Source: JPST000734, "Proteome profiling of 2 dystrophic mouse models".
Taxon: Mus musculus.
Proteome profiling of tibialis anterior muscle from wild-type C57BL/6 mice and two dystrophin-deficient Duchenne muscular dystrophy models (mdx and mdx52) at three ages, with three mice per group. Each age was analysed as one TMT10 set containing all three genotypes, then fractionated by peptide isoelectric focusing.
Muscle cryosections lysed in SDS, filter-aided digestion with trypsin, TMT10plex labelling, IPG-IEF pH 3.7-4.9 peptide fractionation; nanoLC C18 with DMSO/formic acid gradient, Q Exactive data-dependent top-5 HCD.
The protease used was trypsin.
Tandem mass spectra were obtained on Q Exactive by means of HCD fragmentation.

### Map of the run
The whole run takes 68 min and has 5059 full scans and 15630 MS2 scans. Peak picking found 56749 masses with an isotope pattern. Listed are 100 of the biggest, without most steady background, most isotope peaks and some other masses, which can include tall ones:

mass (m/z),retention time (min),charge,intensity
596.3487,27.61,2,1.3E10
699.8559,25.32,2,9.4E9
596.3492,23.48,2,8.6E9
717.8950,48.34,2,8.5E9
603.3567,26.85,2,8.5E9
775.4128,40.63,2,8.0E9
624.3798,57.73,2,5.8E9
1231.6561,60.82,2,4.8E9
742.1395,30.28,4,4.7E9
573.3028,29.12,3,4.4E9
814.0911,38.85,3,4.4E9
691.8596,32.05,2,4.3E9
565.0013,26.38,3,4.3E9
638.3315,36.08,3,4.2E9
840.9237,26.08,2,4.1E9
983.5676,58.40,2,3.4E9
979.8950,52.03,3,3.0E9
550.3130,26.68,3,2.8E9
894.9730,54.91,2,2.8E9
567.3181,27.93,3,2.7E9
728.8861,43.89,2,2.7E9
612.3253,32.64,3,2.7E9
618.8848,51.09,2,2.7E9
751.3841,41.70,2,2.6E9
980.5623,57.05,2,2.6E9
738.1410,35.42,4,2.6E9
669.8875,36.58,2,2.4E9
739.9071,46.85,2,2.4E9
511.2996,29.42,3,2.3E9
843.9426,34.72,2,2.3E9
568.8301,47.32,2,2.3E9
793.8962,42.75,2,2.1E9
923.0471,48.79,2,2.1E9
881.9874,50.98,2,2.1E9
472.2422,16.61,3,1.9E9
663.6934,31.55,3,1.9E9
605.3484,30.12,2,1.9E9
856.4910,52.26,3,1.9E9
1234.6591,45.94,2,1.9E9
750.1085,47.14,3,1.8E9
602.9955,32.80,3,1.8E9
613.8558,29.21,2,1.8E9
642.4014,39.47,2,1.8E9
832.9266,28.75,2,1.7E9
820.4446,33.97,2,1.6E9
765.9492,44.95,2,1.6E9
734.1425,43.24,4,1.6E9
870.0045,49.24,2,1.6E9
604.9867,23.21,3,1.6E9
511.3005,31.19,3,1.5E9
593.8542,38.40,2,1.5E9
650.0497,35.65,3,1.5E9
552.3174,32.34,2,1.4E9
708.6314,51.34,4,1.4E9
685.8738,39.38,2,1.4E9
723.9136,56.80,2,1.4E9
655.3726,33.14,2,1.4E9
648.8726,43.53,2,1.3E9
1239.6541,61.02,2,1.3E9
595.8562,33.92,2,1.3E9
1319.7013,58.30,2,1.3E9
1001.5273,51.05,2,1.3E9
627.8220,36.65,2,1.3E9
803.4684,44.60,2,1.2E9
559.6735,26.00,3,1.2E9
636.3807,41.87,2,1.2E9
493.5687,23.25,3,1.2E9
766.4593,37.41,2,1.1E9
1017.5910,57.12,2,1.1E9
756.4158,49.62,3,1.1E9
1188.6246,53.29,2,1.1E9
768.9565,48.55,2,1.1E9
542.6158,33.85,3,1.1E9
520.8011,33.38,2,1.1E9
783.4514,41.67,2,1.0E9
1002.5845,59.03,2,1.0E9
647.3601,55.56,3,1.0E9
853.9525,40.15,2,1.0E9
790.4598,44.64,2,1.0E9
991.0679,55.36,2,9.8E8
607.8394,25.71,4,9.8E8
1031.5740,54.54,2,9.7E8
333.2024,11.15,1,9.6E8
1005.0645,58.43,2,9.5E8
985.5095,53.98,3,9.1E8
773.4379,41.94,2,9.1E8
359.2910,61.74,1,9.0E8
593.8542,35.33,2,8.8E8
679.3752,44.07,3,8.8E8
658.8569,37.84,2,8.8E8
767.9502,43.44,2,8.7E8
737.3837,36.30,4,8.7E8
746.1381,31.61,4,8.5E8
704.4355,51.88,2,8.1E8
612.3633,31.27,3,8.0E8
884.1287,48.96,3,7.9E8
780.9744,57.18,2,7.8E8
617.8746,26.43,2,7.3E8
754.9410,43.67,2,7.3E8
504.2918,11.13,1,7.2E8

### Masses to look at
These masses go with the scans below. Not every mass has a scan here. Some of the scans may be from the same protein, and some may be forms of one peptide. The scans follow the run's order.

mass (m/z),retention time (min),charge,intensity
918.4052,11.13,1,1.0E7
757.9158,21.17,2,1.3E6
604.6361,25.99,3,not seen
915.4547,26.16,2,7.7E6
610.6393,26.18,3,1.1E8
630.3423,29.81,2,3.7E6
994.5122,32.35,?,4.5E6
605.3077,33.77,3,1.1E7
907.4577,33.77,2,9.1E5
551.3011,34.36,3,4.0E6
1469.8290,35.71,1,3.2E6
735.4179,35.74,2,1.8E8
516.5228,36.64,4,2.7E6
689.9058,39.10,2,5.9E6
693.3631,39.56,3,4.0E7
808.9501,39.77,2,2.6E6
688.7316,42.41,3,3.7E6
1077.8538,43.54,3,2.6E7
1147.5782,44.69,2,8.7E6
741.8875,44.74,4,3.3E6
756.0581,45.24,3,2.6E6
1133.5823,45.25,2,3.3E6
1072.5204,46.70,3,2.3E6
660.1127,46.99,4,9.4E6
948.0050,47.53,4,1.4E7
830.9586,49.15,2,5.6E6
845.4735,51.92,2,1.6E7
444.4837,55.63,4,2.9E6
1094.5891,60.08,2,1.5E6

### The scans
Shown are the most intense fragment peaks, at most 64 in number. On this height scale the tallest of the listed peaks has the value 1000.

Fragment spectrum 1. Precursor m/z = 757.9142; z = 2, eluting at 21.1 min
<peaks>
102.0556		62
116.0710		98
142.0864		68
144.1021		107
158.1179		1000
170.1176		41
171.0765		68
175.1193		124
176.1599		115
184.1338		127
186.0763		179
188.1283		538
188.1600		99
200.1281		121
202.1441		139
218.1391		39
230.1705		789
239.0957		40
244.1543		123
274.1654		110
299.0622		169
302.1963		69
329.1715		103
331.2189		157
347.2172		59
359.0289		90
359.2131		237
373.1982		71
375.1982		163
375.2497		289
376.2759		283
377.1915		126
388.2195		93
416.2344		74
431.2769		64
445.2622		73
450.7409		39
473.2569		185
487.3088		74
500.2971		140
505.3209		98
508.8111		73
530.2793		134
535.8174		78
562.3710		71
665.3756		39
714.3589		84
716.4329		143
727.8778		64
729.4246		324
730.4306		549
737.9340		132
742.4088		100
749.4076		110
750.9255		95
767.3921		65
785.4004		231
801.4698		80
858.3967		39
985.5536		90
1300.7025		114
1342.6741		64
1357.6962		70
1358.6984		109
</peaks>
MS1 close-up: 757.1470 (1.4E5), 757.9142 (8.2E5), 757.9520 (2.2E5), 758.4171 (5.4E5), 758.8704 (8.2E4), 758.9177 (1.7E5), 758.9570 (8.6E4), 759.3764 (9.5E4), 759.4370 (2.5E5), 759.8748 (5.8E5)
Fragment matches: 376.2759 y1, 505.3209 y2, 730.4306 y4, 801.4698 y5, 985.5536 y7, 359.2131 b1, 473.2569 b2, 530.2793 b3, 714.3589 b5, 785.4004 b6, 487.3088 y2-18, 767.3921 b6-18, 331.2189 a1, 445.2622 a2, 749.4076 precursor-17^2, 102.0556 immonium E, 230.1705 tag ion
Sequence: [+229.1629]-ENGPSAPQEK[+229.1629]
Probability correct: 0.99
Other contenders: -
From: Filamin-A-interacting protein 1 (Filip1, Q9CS72)

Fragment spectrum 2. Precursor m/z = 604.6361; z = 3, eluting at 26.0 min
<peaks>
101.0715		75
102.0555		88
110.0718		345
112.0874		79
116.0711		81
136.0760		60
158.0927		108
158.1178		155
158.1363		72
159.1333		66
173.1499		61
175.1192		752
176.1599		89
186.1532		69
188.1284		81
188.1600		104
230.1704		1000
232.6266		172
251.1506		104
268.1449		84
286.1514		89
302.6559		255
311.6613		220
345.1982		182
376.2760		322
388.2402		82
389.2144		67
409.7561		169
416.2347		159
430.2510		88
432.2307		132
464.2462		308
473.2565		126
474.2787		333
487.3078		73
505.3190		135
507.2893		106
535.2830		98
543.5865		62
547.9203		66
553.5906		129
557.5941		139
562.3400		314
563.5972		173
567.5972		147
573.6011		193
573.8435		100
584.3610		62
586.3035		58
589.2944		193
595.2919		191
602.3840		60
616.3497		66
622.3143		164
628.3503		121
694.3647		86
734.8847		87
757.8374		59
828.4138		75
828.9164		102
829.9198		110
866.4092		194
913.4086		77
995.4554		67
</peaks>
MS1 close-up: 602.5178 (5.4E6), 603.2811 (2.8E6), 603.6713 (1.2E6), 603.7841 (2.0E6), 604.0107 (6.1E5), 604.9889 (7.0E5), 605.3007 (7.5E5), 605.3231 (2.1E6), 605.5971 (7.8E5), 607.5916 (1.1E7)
Fragment matches: 175.1192 y1, 389.2144 y3, 589.2944 y5, 464.2462 b2, 232.6266 b2^2, 535.2830 b3, 268.1449 b3^2, 622.3143 b4, 311.6613 b4^2, 432.2307 b6^2, 158.0927 y1-17, 302.6559 b4-18^2, 507.2893 a3, 101.0715 immonium Q, 102.0555 immonium E, 110.0718 immonium H, 112.0874 immonium R-17, 230.1704 tag ion
Sequence: [+229.1629]-D[-18.0106]HASIQM[+15.9949]NVAEVDR
Probability correct: 0.40
Other contenders: other (0.60)
From: Small ribosomal subunit protein eS21 (Rps21, Q9CQR2), if the peptide is right

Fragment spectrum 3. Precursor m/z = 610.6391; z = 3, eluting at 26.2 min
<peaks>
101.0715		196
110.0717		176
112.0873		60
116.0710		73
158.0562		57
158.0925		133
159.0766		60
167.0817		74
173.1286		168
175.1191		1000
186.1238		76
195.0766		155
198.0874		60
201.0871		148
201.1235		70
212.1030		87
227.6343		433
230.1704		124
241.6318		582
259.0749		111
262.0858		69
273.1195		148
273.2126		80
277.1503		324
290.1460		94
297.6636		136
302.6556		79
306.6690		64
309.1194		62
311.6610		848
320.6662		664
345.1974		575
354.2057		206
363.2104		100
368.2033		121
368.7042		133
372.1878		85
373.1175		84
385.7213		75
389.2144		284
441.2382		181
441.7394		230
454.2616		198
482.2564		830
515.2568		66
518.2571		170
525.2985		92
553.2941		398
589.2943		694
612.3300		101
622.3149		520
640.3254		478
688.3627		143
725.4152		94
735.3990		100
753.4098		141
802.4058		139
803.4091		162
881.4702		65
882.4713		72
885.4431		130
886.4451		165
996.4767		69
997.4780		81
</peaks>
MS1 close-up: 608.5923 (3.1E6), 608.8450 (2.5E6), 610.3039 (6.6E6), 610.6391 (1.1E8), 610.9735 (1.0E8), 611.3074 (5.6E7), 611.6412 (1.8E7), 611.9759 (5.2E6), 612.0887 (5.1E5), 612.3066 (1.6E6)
Fragment matches: 175.1191 y1, 290.1460 y2, 389.2144 y3, 518.2571 y4, 589.2943 y5, 688.3627 y6, 802.4058 y7, 345.1974 b1, 482.2564 b2, 241.6318 b2^2, 553.2941 b3, 277.1503 b3^2, 640.3254 b4, 320.6662 b4^2, 753.4098 b5, 881.4702 b6, 441.2382 b6^2, 158.0925 y1-17, 273.1195 y2-17, 372.1878 y3-17, 885.4431 y8-64, 622.3149 b4-18, 311.6610 b4-18^2, 735.3990 b5-18, 368.2033 b5-18^2, 454.2616 a2, 525.2985 a3, 612.3300 a4, 725.4152 a5, 159.0766 internal-AS, 173.1286 internal-SI-28, 201.0871 internal-AE, 201.1235 internal-SI, 262.0858 internal-M[+15.9949]N, 101.0715 immonium Q, 110.0717 immonium H, 112.0873 immonium R-17, 230.1704 tag ion, 882.4713 b6 iso1
Sequence: [+229.1629]-DHASIQM[+15.9949]NVAEVDR
Probability correct: 0.99
Other contenders: -
From: Small ribosomal subunit protein eS21 (Rps21, Q9CQR2)

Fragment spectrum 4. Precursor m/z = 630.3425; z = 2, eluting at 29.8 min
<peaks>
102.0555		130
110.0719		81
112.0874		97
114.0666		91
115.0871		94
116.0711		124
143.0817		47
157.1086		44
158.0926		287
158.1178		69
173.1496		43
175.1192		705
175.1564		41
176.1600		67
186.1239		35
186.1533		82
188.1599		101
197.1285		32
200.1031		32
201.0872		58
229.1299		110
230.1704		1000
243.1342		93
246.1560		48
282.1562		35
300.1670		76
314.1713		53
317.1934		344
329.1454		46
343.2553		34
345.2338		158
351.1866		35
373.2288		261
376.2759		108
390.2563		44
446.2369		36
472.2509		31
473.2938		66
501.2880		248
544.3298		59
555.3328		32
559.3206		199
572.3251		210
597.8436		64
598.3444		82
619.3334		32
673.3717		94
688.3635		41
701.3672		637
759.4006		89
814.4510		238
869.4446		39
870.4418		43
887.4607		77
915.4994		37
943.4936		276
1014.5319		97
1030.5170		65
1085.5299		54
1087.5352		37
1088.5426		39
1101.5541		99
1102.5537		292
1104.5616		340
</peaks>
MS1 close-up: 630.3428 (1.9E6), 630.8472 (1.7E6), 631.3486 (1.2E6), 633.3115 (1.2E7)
Fragment matches: 175.1192 y1, 246.1560 y2, 317.1934 y3, 446.2369 y4, 559.3206 y5, 688.3635 y6, 759.4006 y7, 501.2880 b3, 572.3251 b4, 701.3672 b5, 814.4510 b6, 943.4936 b7, 1014.5319 b8, 157.1086 y1-18, 158.0926 y1-17, 229.1299 y2-17, 300.1670 y3-17, 473.2938 a3, 544.3298 a4, 673.3717 a5, 915.4994 a7, 115.0871 internal-AA-28, 143.0817 internal-AA, 201.0872 internal-AE, 243.1342 internal-EL, 314.1713 internal-AEL, 102.0555 immonium E, 112.0874 immonium R-17, 230.1704 tag ion
Sequence: [+229.1629]-EAAAELEAAR
Probability correct: 0.99
Other contenders: -
From: Ankyrin repeat domain-containing protein 24 (Ankrd24, Q80VM7)

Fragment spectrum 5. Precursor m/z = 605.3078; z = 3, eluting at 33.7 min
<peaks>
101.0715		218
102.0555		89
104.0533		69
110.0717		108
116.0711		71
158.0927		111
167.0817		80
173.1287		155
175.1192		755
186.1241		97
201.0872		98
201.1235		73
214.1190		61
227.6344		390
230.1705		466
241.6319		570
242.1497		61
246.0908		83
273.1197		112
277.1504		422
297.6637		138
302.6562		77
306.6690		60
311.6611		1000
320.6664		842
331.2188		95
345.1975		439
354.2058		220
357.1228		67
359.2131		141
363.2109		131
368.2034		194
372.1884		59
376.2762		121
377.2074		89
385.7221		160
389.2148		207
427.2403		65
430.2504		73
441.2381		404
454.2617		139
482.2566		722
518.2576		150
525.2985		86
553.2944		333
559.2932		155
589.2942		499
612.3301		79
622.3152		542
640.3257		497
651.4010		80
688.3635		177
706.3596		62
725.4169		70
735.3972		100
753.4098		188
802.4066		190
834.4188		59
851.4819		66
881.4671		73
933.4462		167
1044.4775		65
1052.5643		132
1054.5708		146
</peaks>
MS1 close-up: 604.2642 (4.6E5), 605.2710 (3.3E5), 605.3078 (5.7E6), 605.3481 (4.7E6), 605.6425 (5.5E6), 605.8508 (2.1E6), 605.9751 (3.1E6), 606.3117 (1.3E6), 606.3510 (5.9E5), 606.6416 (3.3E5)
Against scan 3, this peptide measures about 15.99 Da lighter. The peaks in common include scan 3's b6, b6^2, y1, y3, y4, y5, y6 and y7.
Fragment matches: 175.1192 y1, 389.2148 y3, 518.2576 y4, 589.2942 y5, 688.3635 y6, 802.4066 y7, 933.4462 y8, 345.1975 b1, 482.2566 b2, 241.6319 b2^2, 553.2944 b3, 277.1504 b3^2, 640.3257 b4, 320.6664 b4^2, 753.4098 b5, 377.2074 b5^2, 881.4671 b6, 441.2381 b6^2, 158.0927 y1-17, 273.1197 y2-17, 372.1884 y3-17, 1044.4775 y9-17, 622.3152 b4-18, 311.6611 b4-18^2, 735.3972 b5-18, 368.2034 b5-18^2, 454.2617 a2, 525.2985 a3, 612.3301 a4, 725.4169 a5, 173.1287 internal-SI-28, 186.1241 internal-NV-28, 201.0872 internal-AE, 201.1235 internal-SI, 214.1190 internal-NV, 242.1497 internal-IQ, 246.0908 internal-MN, 101.0715 immonium Q, 102.0555 immonium E, 104.0533 immonium M, 110.0717 immonium H, 230.1705 tag ion
Sequence: [+229.1629]-DHASIQMNVAEVDR
Probability correct: 0.99
Other contenders: -
From: Small ribosomal subunit protein eS21 (Rps21, Q9CQR2)

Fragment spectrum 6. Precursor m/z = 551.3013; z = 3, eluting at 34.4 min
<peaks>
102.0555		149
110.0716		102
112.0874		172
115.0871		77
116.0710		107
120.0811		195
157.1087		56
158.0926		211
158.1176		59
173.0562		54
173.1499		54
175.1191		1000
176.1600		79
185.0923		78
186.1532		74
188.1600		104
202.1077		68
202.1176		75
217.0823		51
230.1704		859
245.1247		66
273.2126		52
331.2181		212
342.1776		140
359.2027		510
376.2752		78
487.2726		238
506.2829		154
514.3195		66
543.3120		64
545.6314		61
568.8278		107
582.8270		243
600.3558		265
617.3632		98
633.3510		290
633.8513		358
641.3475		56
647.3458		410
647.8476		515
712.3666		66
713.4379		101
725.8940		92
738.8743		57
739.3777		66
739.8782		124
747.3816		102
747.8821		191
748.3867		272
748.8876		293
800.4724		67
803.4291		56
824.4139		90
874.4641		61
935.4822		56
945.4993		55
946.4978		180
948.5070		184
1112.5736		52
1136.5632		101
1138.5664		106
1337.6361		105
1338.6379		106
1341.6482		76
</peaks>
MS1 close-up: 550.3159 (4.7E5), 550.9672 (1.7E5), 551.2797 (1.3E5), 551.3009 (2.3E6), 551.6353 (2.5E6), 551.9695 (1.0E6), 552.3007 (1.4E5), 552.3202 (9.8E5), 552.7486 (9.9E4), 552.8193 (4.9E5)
Fragment matches: none made
Sequence: not identified

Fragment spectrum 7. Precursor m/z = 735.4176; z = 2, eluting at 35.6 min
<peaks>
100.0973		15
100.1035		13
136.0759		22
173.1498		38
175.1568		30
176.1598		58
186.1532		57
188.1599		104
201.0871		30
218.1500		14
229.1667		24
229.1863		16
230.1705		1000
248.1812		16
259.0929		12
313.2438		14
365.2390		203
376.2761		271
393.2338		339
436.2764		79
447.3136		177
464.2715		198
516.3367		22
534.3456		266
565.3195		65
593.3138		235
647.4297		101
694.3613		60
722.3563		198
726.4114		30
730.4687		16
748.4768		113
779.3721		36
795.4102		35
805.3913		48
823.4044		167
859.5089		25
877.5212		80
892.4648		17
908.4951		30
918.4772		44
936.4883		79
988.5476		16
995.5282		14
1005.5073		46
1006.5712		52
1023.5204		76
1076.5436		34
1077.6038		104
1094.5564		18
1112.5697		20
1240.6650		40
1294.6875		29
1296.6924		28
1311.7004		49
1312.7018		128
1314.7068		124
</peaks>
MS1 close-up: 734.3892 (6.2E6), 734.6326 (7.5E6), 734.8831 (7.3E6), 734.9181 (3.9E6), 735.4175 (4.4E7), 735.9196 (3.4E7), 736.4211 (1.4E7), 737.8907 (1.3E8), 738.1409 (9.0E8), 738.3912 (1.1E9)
Fragment matches: 376.2761 y1, 447.3136 y2, 534.3456 y3, 647.4297 y4, 748.4768 y5, 877.5212 y6, 1006.5712 y7, 1077.6038 y8, 393.2338 b1, 464.2715 b2, 593.3138 b3, 722.3563 b4, 823.4044 b5, 936.4883 b6, 1023.5204 b7, 1094.5564 b8, 516.3367 y3-18, 730.4687 y5-18, 859.5089 y6-18, 988.5476 y7-18, 805.3913 b5-18, 918.4772 b6-18, 1005.5073 b7-18, 1076.5436 b8-18, 365.2390 a1, 436.2764 a2, 565.3195 a3, 694.3613 a4, 795.4102 a5, 908.4951 a6, 995.5282 a7, 726.4114 precursor-18^2, 201.0871 internal-AE, 259.0929 internal-EE, 136.0759 immonium Y, 230.1705 tag ion
Sequence: [+229.1629]-YAEETLSAK[+229.1629]
Probability correct: 0.99
Other contenders: -
From: Obscurin (Obscn, A2AAJ9)

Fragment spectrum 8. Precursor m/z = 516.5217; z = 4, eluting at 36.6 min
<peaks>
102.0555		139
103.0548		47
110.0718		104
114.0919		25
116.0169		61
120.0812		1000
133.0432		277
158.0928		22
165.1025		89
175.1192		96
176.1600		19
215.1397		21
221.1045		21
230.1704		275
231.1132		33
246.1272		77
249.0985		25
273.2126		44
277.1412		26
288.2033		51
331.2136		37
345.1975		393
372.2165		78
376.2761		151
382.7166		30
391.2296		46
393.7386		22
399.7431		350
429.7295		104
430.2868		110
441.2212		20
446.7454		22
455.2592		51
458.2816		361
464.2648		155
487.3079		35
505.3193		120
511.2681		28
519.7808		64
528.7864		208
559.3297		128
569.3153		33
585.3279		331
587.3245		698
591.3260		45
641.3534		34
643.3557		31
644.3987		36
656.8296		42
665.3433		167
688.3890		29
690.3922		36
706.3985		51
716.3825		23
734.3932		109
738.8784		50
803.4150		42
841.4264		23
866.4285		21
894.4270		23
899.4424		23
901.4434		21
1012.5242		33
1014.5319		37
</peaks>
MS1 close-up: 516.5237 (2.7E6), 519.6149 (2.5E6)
Fragment matches: 376.2761 y1, 505.3193 y2, 331.2136 y3^2, 399.7431 y4^2, 464.2648 y5^2, 528.7864 y6^2, 585.3279 y7^2, 665.3433 y8^2, 738.8784 y9^2, 345.1975 b1, 458.2816 b2, 587.3245 b3, 734.3932 b4, 894.4270 b5, 487.3079 y2-18, 644.3987 y3-17, 391.2296 y4-17^2, 455.2592 y5-18^2, 519.7808 y6-18^2, 656.8296 y8-17^2, 569.3153 b3-18, 716.3825 b4-18, 430.2868 a2, 559.3297 a3, 706.3985 a4, 866.4285 a5, 102.0555 immonium E, 110.0718 immonium H, 120.0812 immonium F, 133.0432 immonium C(cam), 230.1704 tag ion
Sequence: [+229.1629]-DLEFC[+57.0215]LEEHREK[+229.1629]
Probability correct: 0.99
Other contenders: -
From: Liprin-beta-1 (Ppfibp1, Q8C8U0)

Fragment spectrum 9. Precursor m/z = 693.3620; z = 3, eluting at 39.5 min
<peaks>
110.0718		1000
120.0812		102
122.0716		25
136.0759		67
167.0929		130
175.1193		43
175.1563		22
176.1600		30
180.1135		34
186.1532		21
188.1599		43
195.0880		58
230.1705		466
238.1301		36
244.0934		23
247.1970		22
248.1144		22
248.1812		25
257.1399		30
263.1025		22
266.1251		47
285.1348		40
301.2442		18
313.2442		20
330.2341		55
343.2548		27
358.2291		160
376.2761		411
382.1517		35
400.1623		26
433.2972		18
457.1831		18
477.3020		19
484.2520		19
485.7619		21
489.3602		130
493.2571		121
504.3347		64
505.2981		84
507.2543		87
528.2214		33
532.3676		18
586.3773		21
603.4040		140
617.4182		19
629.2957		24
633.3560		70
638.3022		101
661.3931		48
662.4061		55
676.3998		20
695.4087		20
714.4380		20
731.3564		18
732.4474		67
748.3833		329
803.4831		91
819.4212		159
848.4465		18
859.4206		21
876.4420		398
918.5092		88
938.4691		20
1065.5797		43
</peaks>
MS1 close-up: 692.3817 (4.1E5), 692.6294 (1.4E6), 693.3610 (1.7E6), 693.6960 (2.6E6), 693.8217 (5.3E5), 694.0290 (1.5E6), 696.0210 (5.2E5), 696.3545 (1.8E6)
Fragment matches: 376.2761 y1, 489.3602 y2, 603.4040 y3, 732.4474 y4, 803.4831 y5, 918.5092 y6, 1065.5797 y7, 358.2291 b1, 505.2981 b2, 633.3560 b3, 748.3833 b4, 819.4212 b5, 876.4420 b6, 507.2543 b7^2, 638.3022 b9^2, 586.3773 y3-17, 714.4380 y4-18, 731.3564 b4-17, 859.4206 b6-17, 629.2957 b9-18^2, 330.2341 a1, 477.3020 a2, 848.4465 a6, 167.0929 internal-GH-28, 195.0880 internal-GH, 244.0934 internal-QD, 257.1399 internal-HF-28, 263.1025 internal-FD, 266.1251 internal-AGH, 285.1348 internal-HF, 400.1623 internal-HFD, 457.1831 internal-GHFD, 110.0718 immonium H, 120.0812 immonium F, 230.1705 tag ion
Sequence: [+229.1629]-QFQDAGHFDAENIK[+229.1629]
Probability correct: 0.99
Other contenders: -
From: Spectrin alpha chain, non-erythrocytic 1 (Sptan1, P16546)

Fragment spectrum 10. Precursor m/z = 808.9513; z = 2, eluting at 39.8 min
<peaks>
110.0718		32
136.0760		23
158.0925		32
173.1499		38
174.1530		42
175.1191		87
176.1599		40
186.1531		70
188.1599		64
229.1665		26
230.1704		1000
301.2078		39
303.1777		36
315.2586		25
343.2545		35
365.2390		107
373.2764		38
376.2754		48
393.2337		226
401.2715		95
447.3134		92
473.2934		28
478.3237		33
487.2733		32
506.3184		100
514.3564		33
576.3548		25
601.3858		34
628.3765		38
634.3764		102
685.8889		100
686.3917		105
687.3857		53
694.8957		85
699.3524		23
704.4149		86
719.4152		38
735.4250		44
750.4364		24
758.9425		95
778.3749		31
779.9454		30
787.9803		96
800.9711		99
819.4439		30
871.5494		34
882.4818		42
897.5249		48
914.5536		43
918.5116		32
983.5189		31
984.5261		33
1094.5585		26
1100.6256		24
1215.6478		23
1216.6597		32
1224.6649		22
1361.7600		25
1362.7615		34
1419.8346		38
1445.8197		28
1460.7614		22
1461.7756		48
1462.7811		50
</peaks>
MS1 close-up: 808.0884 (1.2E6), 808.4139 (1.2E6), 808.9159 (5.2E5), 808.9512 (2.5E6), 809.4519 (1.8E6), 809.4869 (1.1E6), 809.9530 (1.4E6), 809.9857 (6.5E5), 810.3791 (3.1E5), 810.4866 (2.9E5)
Fragment matches: 376.2754 y1, 719.4152 y3, 882.4818 y4, 983.5189 y5, 1224.6649 y7, 393.2337 b1, 506.3184 b2, 634.3764 b3, 735.4250 b4, 473.2934 y2-18, 1094.5585 y6-17, 365.2390 a1, 478.3237 a2, 136.0760 immonium Y, 230.1704 tag ion, 984.5261 y5 iso1
Sequence: [+229.1629]-YLQTYK[+100.0160]DK[+229.1629]
Probability correct: 0.90
Other contenders: -
From: Sarcalumenin (Srl, Q7TQ48)

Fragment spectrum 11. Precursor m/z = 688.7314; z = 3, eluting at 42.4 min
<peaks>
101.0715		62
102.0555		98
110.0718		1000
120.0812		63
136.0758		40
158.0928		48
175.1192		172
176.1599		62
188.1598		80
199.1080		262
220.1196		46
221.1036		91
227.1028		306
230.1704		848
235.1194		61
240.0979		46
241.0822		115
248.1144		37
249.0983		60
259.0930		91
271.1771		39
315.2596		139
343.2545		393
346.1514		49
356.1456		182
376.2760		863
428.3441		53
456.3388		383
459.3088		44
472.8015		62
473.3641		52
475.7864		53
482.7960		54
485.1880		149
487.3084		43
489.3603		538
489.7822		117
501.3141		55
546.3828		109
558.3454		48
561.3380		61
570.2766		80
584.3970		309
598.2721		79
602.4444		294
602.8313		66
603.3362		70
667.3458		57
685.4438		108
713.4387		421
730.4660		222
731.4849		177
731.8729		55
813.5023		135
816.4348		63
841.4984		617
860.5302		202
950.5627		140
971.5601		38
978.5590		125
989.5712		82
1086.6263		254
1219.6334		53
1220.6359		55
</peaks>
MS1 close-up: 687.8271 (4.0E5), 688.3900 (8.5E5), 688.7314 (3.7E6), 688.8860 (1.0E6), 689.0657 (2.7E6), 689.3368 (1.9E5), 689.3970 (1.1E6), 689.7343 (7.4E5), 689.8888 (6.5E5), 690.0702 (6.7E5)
Fragment matches: 376.2760 y1, 489.3603 y2, 602.4444 y3, 731.4849 y4, 860.5302 y5, 989.5712 y6, 1086.6263 y7, 343.2545 b1, 456.3388 b2, 584.3970 b3, 713.4387 b4, 841.4984 b5, 978.5590 b6, 489.7822 b6^2, 602.8313 b8^2, 667.3458 b9^2, 731.8729 b10^2, 971.5601 y6-18, 603.3362 y8-18^2, 315.2596 a1, 428.3441 a2, 685.4438 a4, 813.5023 a5, 950.5627 a6, 199.1080 internal-PE-28, 227.1028 internal-PE, 235.1194 internal-HP, 241.0822 internal-EE-18, 259.0930 internal-EE, 356.1456 internal-PEE, 485.1880 internal-PEEE, 598.2721 internal-PEEEL, 101.0715 immonium Q, 102.0555 immonium E, 110.0718 immonium H, 230.1704 tag ion
Sequence: [+229.1629]-LIQEQHPEEELIK[+229.1629]
Probability correct: 0.99
Other contenders: -
From: Spectrin alpha chain, non-erythrocytic 1 (Sptan1, P16546)

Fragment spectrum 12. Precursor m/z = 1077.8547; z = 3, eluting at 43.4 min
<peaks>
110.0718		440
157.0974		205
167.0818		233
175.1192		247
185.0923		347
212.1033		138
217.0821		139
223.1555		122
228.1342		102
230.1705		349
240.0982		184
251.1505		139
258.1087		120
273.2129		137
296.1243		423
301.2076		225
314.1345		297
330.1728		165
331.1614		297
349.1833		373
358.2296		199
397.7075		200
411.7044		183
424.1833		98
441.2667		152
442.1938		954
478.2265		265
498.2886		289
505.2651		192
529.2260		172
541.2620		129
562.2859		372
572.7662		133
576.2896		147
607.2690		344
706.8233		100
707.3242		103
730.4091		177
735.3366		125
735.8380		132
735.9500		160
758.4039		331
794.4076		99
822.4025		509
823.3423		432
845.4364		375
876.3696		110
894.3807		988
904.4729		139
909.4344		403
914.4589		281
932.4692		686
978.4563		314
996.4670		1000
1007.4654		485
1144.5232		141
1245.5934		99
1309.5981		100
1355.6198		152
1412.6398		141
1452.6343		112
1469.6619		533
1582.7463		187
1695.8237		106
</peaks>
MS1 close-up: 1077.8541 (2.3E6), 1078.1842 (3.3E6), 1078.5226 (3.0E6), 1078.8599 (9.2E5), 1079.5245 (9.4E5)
Fragment matches: 175.1192 y1, 349.1833 y3, 478.2265 y4, 607.2690 y5, 823.3423 y7, 894.3807 y8, 1007.4654 y9, 1144.5232 y10, 572.7662 y10^2, 1355.6198 y12, 1412.6398 y13, 706.8233 y13^2, 1469.6619 y14, 735.3366 y14^2, 1582.7463 y15, 1695.8237 y16, 301.2076 b1, 358.2296 b2, 505.2651 b3, 562.2859 b4, 822.4025 b6, 909.4344 b7, 996.4670 b8, 1309.5981 b11, 876.3696 y8-18, 1452.6343 y14-17, 441.2667 b3-64, 498.2886 b4-64, 758.4039 b6-64, 845.4364 b7-64, 932.4692 b8-64, 978.4563 b8-18, 1245.5934 b11-64, 273.2129 a1, 794.4076 a6, 157.0974 internal-SP-28, 167.0818 internal-SP-18, 185.0923 internal-SP, 212.1033 internal-PN, 217.0821 internal-SE, 223.1555 internal-HL-28, 228.1342 internal-QV, 240.0982 internal-EQ-18, 251.1505 internal-HL, 258.1087 internal-EQ, 296.1243 internal-PSE-18, 314.1345 internal-PSE, 442.1938 internal-PSEQ, 541.2620 internal-PSEQV, 110.0718 immonium H, 230.1705 tag ion, 707.3242 y13^2 iso1, 735.8380 y14^2 iso1
Sequence: [+229.1629]-AGM[+15.9949]GPYSSPSEQVLLGGPNHLASEEESSR
Probability correct: 0.99
Other contenders: -
From: Obscurin (Obscn, A2AAJ9)

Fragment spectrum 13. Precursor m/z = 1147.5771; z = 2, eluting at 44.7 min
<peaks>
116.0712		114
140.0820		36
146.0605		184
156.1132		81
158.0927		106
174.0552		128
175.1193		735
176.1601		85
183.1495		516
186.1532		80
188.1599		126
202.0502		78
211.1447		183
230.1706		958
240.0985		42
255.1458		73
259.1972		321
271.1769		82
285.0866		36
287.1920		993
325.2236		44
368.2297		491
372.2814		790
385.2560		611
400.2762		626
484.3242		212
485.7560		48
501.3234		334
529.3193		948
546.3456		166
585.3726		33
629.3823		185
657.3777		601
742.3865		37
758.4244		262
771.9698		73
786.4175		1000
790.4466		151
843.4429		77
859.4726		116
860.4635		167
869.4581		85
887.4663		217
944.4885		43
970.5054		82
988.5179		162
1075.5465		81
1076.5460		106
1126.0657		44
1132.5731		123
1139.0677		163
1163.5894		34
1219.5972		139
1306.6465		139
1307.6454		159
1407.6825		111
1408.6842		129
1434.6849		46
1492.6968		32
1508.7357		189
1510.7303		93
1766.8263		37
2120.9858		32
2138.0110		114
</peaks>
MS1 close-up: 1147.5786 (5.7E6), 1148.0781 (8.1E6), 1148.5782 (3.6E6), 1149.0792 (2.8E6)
Fragment matches: 175.1193 y1, 385.2560 y3, 484.3242 y4, 585.3726 y5, 860.4635 y7, 1132.5731 y10, 1407.6825 y13, 1508.7357 y14, 287.1920 b1, 400.2762 b2, 529.3193 b3, 657.3777 b4, 786.4175 b5, 887.4663 b6, 988.5179 b7, 1075.5465 b8, 1219.5972 b10, 1434.6849 b12, 158.0927 y1-17, 271.1769 y2-17, 368.2297 y3-17, 843.4429 y7-17, 869.4581 b6-18, 970.5054 b7-18, 259.1972 a1, 372.2814 a2, 501.3234 a3, 629.3823 a4, 758.4244 a5, 859.4726 a6, 1139.0677 precursor-17^2, 183.1495 internal-PI-28, 211.1447 internal-PI, 230.1706 tag ion, 1076.5460 b8 iso1, 1408.6842 y13 iso1
Sequence: [+229.1629]-GLEQETTSSGSQGW[+31.9898]TVPIR
Probability correct: 0.85
Other contenders: other (0.15)
From: Obscurin (Obscn, A2AAJ9)

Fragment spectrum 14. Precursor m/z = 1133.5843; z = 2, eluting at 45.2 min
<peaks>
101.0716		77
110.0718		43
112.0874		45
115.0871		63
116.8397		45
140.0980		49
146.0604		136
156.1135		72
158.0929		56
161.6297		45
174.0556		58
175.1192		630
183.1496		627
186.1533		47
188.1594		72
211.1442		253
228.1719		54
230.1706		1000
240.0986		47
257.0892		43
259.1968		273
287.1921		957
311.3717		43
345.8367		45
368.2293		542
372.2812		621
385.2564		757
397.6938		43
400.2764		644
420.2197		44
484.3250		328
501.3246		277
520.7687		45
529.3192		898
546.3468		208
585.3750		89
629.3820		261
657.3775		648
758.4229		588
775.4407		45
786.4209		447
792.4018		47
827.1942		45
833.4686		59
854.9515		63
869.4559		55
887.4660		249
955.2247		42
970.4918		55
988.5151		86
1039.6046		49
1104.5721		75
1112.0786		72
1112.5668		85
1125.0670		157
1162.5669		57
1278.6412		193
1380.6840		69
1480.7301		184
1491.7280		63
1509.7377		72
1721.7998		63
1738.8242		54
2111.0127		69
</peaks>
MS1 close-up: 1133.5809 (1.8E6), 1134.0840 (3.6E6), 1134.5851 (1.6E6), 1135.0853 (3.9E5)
Relative to scan 13, the neutral mass is about 27.99 Da lighter. Recurring here: that scan's b4, b5, b6, b7, y1, y3, y4 and y5. Shifted by that mass: that scan's y10 to 1104.5721, y14 to 1480.7301.
Fragment matches: 175.1192 y1, 385.2564 y3, 484.3250 y4, 585.3750 y5, 775.4407 y6, 1104.5721 y10, 1278.6412 y12, 1480.7301 y14, 287.1921 b1, 400.2764 b2, 529.3192 b3, 657.3775 b4, 786.4209 b5, 887.4660 b6, 988.5151 b7, 158.0929 y1-17, 368.2293 y3-17, 758.4229 y6-17, 869.4559 b6-18, 259.1968 a1, 372.2812 a2, 501.3246 a3, 629.3820 a4, 1125.0670 precursor-17^2, 183.1496 internal-PI-28, 211.1442 internal-PI, 101.0716 immonium Q, 112.0874 immonium R-17, 230.1706 tag ion
Sequence: [+229.1629]-GLEQETTSSGSQGW[+3.9949]TVPIR
Probability correct: 0.90
Other contenders: -
From: Obscurin (Obscn, A2AAJ9)

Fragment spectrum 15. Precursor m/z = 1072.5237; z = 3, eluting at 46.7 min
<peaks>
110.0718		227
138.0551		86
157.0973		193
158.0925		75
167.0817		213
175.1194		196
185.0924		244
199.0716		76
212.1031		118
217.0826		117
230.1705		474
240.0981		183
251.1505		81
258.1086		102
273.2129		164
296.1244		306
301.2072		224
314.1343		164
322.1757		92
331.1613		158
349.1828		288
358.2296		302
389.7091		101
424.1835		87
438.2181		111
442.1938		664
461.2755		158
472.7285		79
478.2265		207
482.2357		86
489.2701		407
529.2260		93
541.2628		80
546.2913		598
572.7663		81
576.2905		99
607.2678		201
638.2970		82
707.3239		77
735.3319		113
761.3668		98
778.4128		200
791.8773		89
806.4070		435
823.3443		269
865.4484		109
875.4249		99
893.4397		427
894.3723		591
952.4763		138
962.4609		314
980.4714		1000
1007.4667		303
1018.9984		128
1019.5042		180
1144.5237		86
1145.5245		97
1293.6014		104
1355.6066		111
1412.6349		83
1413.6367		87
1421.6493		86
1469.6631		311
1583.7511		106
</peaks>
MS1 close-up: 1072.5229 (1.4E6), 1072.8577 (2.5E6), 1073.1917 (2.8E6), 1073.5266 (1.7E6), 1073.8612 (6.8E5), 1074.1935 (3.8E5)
Relative to scan 12, this peptide measures about 15.99 Da lighter. Shared peaks include scan 12's y7, y8, y9, y10, y10^2, y13, y14 and y14^2. Shifted by that mass: scan 12's b3 to 489.2701, b4 to 546.2913, b6 to 806.4070, b7 to 893.4397, b8 to 980.4714.
Fragment matches: 175.1194 y1, 349.1828 y3, 478.2265 y4, 607.2678 y5, 823.3443 y7, 894.3723 y8, 1007.4667 y9, 1144.5237 y10, 572.7663 y10^2, 1412.6349 y13, 1469.6631 y14, 735.3319 y14^2, 791.8773 y15^2, 301.2072 b1, 358.2296 b2, 489.2701 b3, 546.2913 b4, 806.4070 b6, 893.4397 b7, 980.4714 b8, 1293.6014 b11, 1421.6493 b12, 158.0925 y1-17, 875.4249 b7-18, 962.4609 b8-18, 273.2129 a1, 461.2755 a3, 778.4128 a6, 865.4484 a7, 952.4763 a8, 157.0973 internal-SP-28, 167.0817 internal-SP-18, 185.0924 internal-SP, 199.0716 internal-SE-18, 212.1031 internal-PN, 217.0826 internal-SE, 240.0981 internal-EQ-18, 251.1505 internal-HL, 258.1086 internal-EQ, 296.1244 internal-PSE-18, 314.1343 internal-PSE, 442.1938 internal-PSEQ, 541.2628 internal-PSEQV, 110.0718 immonium H, 230.1705 tag ion, 1145.5245 y10 iso1, 1413.6367 y13 iso1
Sequence: [+229.1629]-AGMGPYSSPSEQVLLGGPNHLASEEESSR
Probability correct: 0.99
Other contenders: -
From: Obscurin (Obscn, A2AAJ9)

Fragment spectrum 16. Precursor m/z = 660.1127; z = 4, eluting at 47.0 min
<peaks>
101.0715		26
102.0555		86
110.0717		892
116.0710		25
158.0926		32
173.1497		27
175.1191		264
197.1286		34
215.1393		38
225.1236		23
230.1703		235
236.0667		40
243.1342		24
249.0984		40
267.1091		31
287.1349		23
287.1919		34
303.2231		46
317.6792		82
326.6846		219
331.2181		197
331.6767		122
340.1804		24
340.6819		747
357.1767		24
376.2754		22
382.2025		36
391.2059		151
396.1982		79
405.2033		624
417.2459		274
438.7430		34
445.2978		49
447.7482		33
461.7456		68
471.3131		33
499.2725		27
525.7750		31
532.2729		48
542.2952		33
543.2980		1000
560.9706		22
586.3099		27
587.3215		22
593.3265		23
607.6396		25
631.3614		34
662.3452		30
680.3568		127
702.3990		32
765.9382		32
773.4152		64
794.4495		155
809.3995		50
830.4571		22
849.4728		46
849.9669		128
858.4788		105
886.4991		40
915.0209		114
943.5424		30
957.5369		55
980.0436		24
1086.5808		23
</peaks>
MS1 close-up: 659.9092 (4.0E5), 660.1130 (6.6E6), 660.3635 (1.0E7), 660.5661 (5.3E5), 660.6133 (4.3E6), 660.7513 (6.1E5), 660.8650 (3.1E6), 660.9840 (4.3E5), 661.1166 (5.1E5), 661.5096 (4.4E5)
Fragment matches: 175.1191 y1, 417.2459 y3, 532.2729 y4, 773.4152 y6, 886.4991 y7, 957.5369 y8, 1086.5808 y9, 765.9382 y11^2, 794.4495 y12^2, 858.4788 y13^2, 915.0209 y14^2, 331.2181 b1, 543.2980 b3, 680.3568 b4, 340.6819 b4^2, 809.3995 b5, 405.2033 b5^2, 461.7456 b6^2, 525.7750 b7^2, 560.9706 b11^3, 158.0926 y1-17, 287.1349 y2-17, 849.4728 y13-18^2, 849.9669 y13-17^2, 662.3452 b4-18, 331.6767 b4-18^2, 396.1982 b5-18^2, 303.2231 a1, 215.1393 internal-EI-28, 225.1236 internal-EI-18, 243.1342 internal-EI, 249.0984 internal-HE-18, 267.1091 internal-HE, 357.1767 internal-IQD, 445.2978 internal-SK[+229.1629], 631.3614 internal-GSK[+229.1629]E, 101.0715 immonium Q, 102.0555 immonium E, 110.0717 immonium H, 230.1703 tag ion
Sequence: [+229.1629]-TPDHEIQGSK[+229.1629]EALIQDLER
Probability correct: 0.99
Other contenders: -
From: Myotilin (Myot, Q9JIF9)

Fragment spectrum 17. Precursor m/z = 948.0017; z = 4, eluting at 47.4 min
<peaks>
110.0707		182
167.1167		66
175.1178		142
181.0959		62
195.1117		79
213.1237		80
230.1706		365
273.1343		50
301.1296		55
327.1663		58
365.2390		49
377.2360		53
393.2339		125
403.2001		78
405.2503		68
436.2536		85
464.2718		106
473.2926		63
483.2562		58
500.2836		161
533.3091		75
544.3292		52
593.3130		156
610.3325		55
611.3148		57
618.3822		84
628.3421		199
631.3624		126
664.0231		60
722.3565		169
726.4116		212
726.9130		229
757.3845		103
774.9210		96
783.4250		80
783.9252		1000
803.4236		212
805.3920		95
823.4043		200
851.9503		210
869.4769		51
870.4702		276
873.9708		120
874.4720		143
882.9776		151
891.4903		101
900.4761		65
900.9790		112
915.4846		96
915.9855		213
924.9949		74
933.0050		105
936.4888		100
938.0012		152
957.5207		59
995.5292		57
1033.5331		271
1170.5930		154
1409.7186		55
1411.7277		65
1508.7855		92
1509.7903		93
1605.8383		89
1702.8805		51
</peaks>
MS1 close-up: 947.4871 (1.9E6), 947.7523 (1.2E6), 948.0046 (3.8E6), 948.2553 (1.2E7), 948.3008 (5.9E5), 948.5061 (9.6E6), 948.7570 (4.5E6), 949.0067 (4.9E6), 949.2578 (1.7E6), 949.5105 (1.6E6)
Compared with scan 7, the neutral mass is about 2319.16 Da heavier. The peaks in common include that scan's b1, b2, b3, b4, b5 and b6.
Fragment matches: 175.1178 y1, 500.2836 y4, 628.3421 y5, 757.3845 y6, 870.4702 y7, 1033.5331 y8, 1170.5930 y9, 1411.7277 y11, 1508.7855 y12, 1605.8383 y13, 803.4236 y13^2, 1702.8805 y14, 851.9503 y14^2, 900.4761 y15^2, 393.2339 b1, 464.2718 b2, 593.3130 b3, 722.3565 b4, 823.4043 b5, 936.4888 b6, 726.4116 b9^2, 783.9252 b10^2, 882.9776 b12^2, 995.5292 b14^2, 483.2562 y4-17, 610.3325 y5-18, 611.3148 y5-17, 805.3920 b5-18, 774.9210 b10-18^2, 873.9708 b12-18^2, 938.0012 b13-18^2, 365.2390 a1, 167.1167 internal-PP-28, 195.1117 internal-PP, 273.1343 internal-HY-28, 301.1296 internal-HY, 327.1663 internal-PTQ, 405.2503 internal-PPPL, 436.2536 internal-PPLQ, 473.2926 internal-K[+229.1629]D, 533.3091 internal-PPPLQ, 544.3292 internal-AK[+229.1629]D, 631.3624 internal-SAK[+229.1629]D, 110.0707 immonium H, 230.1706 tag ion, 726.9130 b9^2 iso1, 874.4720 b12-18^2 iso1, 900.9790 y15^2 iso1, 1509.7903 y12 iso1
Sequence: [+229.1629]-YAEETLSAK[+229.1629]DPTQPPPPPLQHYLEQPVER
Probability correct: 0.99
Other contenders: -
From: Obscurin (Obscn, A2AAJ9)

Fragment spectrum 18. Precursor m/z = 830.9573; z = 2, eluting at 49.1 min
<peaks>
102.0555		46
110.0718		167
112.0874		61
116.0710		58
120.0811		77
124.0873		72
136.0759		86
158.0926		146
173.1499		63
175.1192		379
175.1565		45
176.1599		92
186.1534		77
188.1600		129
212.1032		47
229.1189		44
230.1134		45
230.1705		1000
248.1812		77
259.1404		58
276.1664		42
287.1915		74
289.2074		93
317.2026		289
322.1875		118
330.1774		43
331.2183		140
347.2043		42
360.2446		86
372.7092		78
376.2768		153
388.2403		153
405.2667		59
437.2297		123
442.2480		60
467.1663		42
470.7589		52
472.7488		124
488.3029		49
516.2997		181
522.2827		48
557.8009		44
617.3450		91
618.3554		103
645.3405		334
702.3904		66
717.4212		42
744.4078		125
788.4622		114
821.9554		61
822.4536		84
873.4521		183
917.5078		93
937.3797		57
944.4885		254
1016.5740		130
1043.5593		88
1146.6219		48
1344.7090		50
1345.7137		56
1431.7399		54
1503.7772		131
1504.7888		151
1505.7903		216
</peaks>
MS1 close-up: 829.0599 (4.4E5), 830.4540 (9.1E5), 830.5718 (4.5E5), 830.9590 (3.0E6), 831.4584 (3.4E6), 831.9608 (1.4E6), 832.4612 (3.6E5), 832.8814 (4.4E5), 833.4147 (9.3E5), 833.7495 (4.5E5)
Fragment matches: 175.1192 y1, 276.1664 y2, 347.2043 y3, 618.3554 y6, 717.4212 y7, 788.4622 y8, 917.5078 y9, 1016.5740 y10, 1344.7090 y13, 317.2026 b1, 388.2403 b2, 516.2997 b3, 645.3405 b4, 744.4078 b5, 873.4521 b6, 944.4885 b7, 1043.5593 b8, 158.0926 y1-17, 259.1404 y2-17, 330.1774 y3-17, 289.2074 a1, 360.2446 a2, 488.3029 a3, 617.3450 a4, 821.9554 precursor-18^2, 229.1189 internal-EV, 102.0555 immonium E, 112.0874 immonium R-17, 230.1705 tag ion, 822.4536 precursor-18^2 iso1, 1345.7137 y13 iso1
Sequence: [+229.1629]-SAQEVEAVASLATR
Probability correct: 0.99
Other contenders: -
From: FH1/FH2 domain-containing protein 3 (Fhod3, Q76LL6)

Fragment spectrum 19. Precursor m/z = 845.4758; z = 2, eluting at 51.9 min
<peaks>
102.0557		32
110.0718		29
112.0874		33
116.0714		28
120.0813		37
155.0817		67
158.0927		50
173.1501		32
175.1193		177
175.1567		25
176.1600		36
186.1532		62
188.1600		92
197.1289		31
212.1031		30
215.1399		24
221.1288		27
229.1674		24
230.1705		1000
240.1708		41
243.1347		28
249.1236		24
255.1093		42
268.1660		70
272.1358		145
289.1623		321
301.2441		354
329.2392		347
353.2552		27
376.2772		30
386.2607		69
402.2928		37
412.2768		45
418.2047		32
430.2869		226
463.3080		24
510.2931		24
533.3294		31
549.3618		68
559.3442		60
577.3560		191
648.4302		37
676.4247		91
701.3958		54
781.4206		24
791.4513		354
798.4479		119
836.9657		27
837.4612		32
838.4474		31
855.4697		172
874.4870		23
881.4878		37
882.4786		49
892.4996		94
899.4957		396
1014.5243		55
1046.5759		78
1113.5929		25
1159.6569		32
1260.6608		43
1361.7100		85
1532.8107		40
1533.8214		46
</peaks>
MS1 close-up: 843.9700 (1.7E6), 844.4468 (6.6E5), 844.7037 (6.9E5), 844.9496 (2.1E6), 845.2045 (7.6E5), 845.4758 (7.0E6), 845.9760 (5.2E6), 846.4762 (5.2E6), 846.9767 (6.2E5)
Fragment matches: 175.1193 y1, 289.1623 y2, 418.2047 y3, 701.3958 y6, 798.4479 y7, 899.4957 y8, 1014.5243 y9, 1113.5929 y10, 1260.6608 y11, 1361.7100 y12, 329.2392 b1, 430.2869 b2, 577.3560 b3, 676.4247 b4, 791.4513 b5, 892.4996 b6, 1046.5759 b8, 1159.6569 b9, 158.0927 y1-17, 272.1358 y2-17, 781.4206 y7-17, 881.4878 y8-18, 412.2768 b2-18, 559.3442 b3-18, 874.4870 b6-18, 301.2441 a1, 402.2928 a2, 549.3618 a3, 648.4302 a4, 836.9657 precursor-17^2, 155.0817 internal-PG, 215.1399 internal-IE-28, 221.1288 internal-TF-28, 243.1347 internal-IE, 249.1236 internal-TF, 268.1660 internal-PGI, 510.2931 internal-PGIIE, 102.0557 immonium E, 112.0874 immonium R-17, 120.0813 immonium F, 230.1705 tag ion, 837.4612 precursor-17^2 iso1
Sequence: [+229.1629]-VTFVDTPGIIENR
Probability correct: 0.99
Other contenders: -
From: Sarcalumenin (Srl, Q7TQ48)

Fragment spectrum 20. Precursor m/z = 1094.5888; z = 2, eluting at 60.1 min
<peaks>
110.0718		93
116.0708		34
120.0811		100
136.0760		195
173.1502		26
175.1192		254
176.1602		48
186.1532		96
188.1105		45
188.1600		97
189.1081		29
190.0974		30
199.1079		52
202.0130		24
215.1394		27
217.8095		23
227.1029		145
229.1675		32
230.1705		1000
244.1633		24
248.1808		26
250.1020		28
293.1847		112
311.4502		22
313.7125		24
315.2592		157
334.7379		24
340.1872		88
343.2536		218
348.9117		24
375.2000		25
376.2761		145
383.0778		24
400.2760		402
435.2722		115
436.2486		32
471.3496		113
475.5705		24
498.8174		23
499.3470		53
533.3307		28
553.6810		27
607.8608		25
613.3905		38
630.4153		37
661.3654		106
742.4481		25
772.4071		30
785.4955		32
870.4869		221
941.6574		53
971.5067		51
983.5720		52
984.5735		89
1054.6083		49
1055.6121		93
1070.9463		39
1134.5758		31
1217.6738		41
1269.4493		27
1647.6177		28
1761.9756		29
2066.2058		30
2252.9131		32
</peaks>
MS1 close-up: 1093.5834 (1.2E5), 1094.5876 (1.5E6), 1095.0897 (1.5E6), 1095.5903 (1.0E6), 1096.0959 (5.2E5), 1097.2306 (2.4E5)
Fragment matches: 175.1192 y1, 435.2722 y3, 661.3654 y5, 971.5067 y7, 1134.5758 y8, 343.2536 b1, 400.2760 b2, 499.3470 b3, 613.3905 b4, 870.4869 b6, 983.5720 b7, 1054.6083 b8, 1217.6738 b9, 315.2592 a1, 471.3496 a3, 199.1079 internal-PE-28, 227.1029 internal-PE, 340.1872 internal-PEL, 120.0811 immonium F, 136.0760 immonium Y, 230.1705 tag ion
Sequence: [+229.1629]-IGVNQELAYFYPELFR
Probability correct: 0.99
Other contenders: -
From: Alpha-S1-casein (CSN1S1, P02662, Bos taurus), a common contaminant

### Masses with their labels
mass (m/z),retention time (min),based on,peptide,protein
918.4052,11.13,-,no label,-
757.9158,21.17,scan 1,[+229.1629]-ENGPSAPQEK[+229.1629],Filip1
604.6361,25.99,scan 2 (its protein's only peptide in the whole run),[+229.1629]-D[-18.0106]HASIQM[+15.9949]NVAEVDR (only a guess),"Rps21, if the peptide is right (rests on one peptide)"
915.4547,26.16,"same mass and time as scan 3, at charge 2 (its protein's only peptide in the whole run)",[+229.1629]-DHASIQM[+15.9949]NVAEVDR,Rps21 (rests on one peptide)
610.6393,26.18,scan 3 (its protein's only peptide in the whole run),[+229.1629]-DHASIQM[+15.9949]NVAEVDR,Rps21 (rests on one peptide)
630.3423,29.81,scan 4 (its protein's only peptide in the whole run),[+229.1629]-EAAAELEAAR,Ankrd24 (rests on one peptide)
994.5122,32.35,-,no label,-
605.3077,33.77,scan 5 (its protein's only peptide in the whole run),[+229.1629]-DHASIQMNVAEVDR,Rps21 (rests on one peptide)
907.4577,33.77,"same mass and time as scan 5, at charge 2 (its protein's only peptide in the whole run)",[+229.1629]-DHASIQMNVAEVDR,Rps21 (rests on one peptide)
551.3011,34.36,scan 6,no label,-
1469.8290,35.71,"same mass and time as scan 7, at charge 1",[+229.1629]-YAEETLSAK[+229.1629],Obscn
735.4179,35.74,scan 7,[+229.1629]-YAEETLSAK[+229.1629],Obscn
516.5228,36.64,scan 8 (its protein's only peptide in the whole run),[+229.1629]-DLEFC[+57.0215]LEEHREK[+229.1629],Ppfibp1 (rests on one peptide)
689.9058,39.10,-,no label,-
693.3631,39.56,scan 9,[+229.1629]-QFQDAGHFDAENIK[+229.1629],Sptan1
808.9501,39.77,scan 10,[+229.1629]-YLQTYK[+100.0160]DK[+229.1629],Srl
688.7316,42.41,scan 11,[+229.1629]-LIQEQHPEEELIK[+229.1629],Sptan1
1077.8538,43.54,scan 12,[+229.1629]-AGM[+15.9949]GPYSSPSEQVLLGGPNHLASEEESSR,Obscn
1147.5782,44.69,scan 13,[+229.1629]-GLEQETTSSGSQGW[+31.9898]TVPIR,Obscn
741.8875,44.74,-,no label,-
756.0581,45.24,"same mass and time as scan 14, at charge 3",[+229.1629]-GLEQETTSSGSQGW[+3.9949]TVPIR,Obscn
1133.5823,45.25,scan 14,[+229.1629]-GLEQETTSSGSQGW[+3.9949]TVPIR,Obscn
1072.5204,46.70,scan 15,[+229.1629]-AGMGPYSSPSEQVLLGGPNHLASEEESSR,Obscn
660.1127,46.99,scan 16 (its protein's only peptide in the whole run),[+229.1629]-TPDHEIQGSK[+229.1629]EALIQDLER,Myot (rests on one peptide)
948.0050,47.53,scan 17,[+229.1629]-YAEETLSAK[+229.1629]DPTQPPPPPLQHYLEQPVER,Obscn
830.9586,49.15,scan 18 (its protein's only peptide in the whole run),[+229.1629]-SAQEVEAVASLATR,Fhod3 (rests on one peptide)
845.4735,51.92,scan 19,[+229.1629]-VTFVDTPGIIENR,Srl
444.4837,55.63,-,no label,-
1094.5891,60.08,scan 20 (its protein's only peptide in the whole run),[+229.1629]-IGVNQELAYFYPELFR,"CSN1S1 of Bos taurus, a contaminant (rests on one peptide)"

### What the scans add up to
- Scans 7, 12, 13, 14, 15 and 17: 4 peptides of Obscurin (Obscn, A2AAJ9). These scans cover residues 6756-6784, 7244-7262 and 8549-8577 of its 8886 residues.
- Scans 9 and 11: 2 peptides of Spectrin alpha chain, non-erythrocytic 1 (Sptan1, P16546). These scans cover residues 215-227 and 743-756 of its 2472 residues.
- Scans 10 and 19: 2 peptides of Sarcalumenin (Srl, Q7TQ48). These scans cover residues 185-197 and 349-356 of its 472 residues.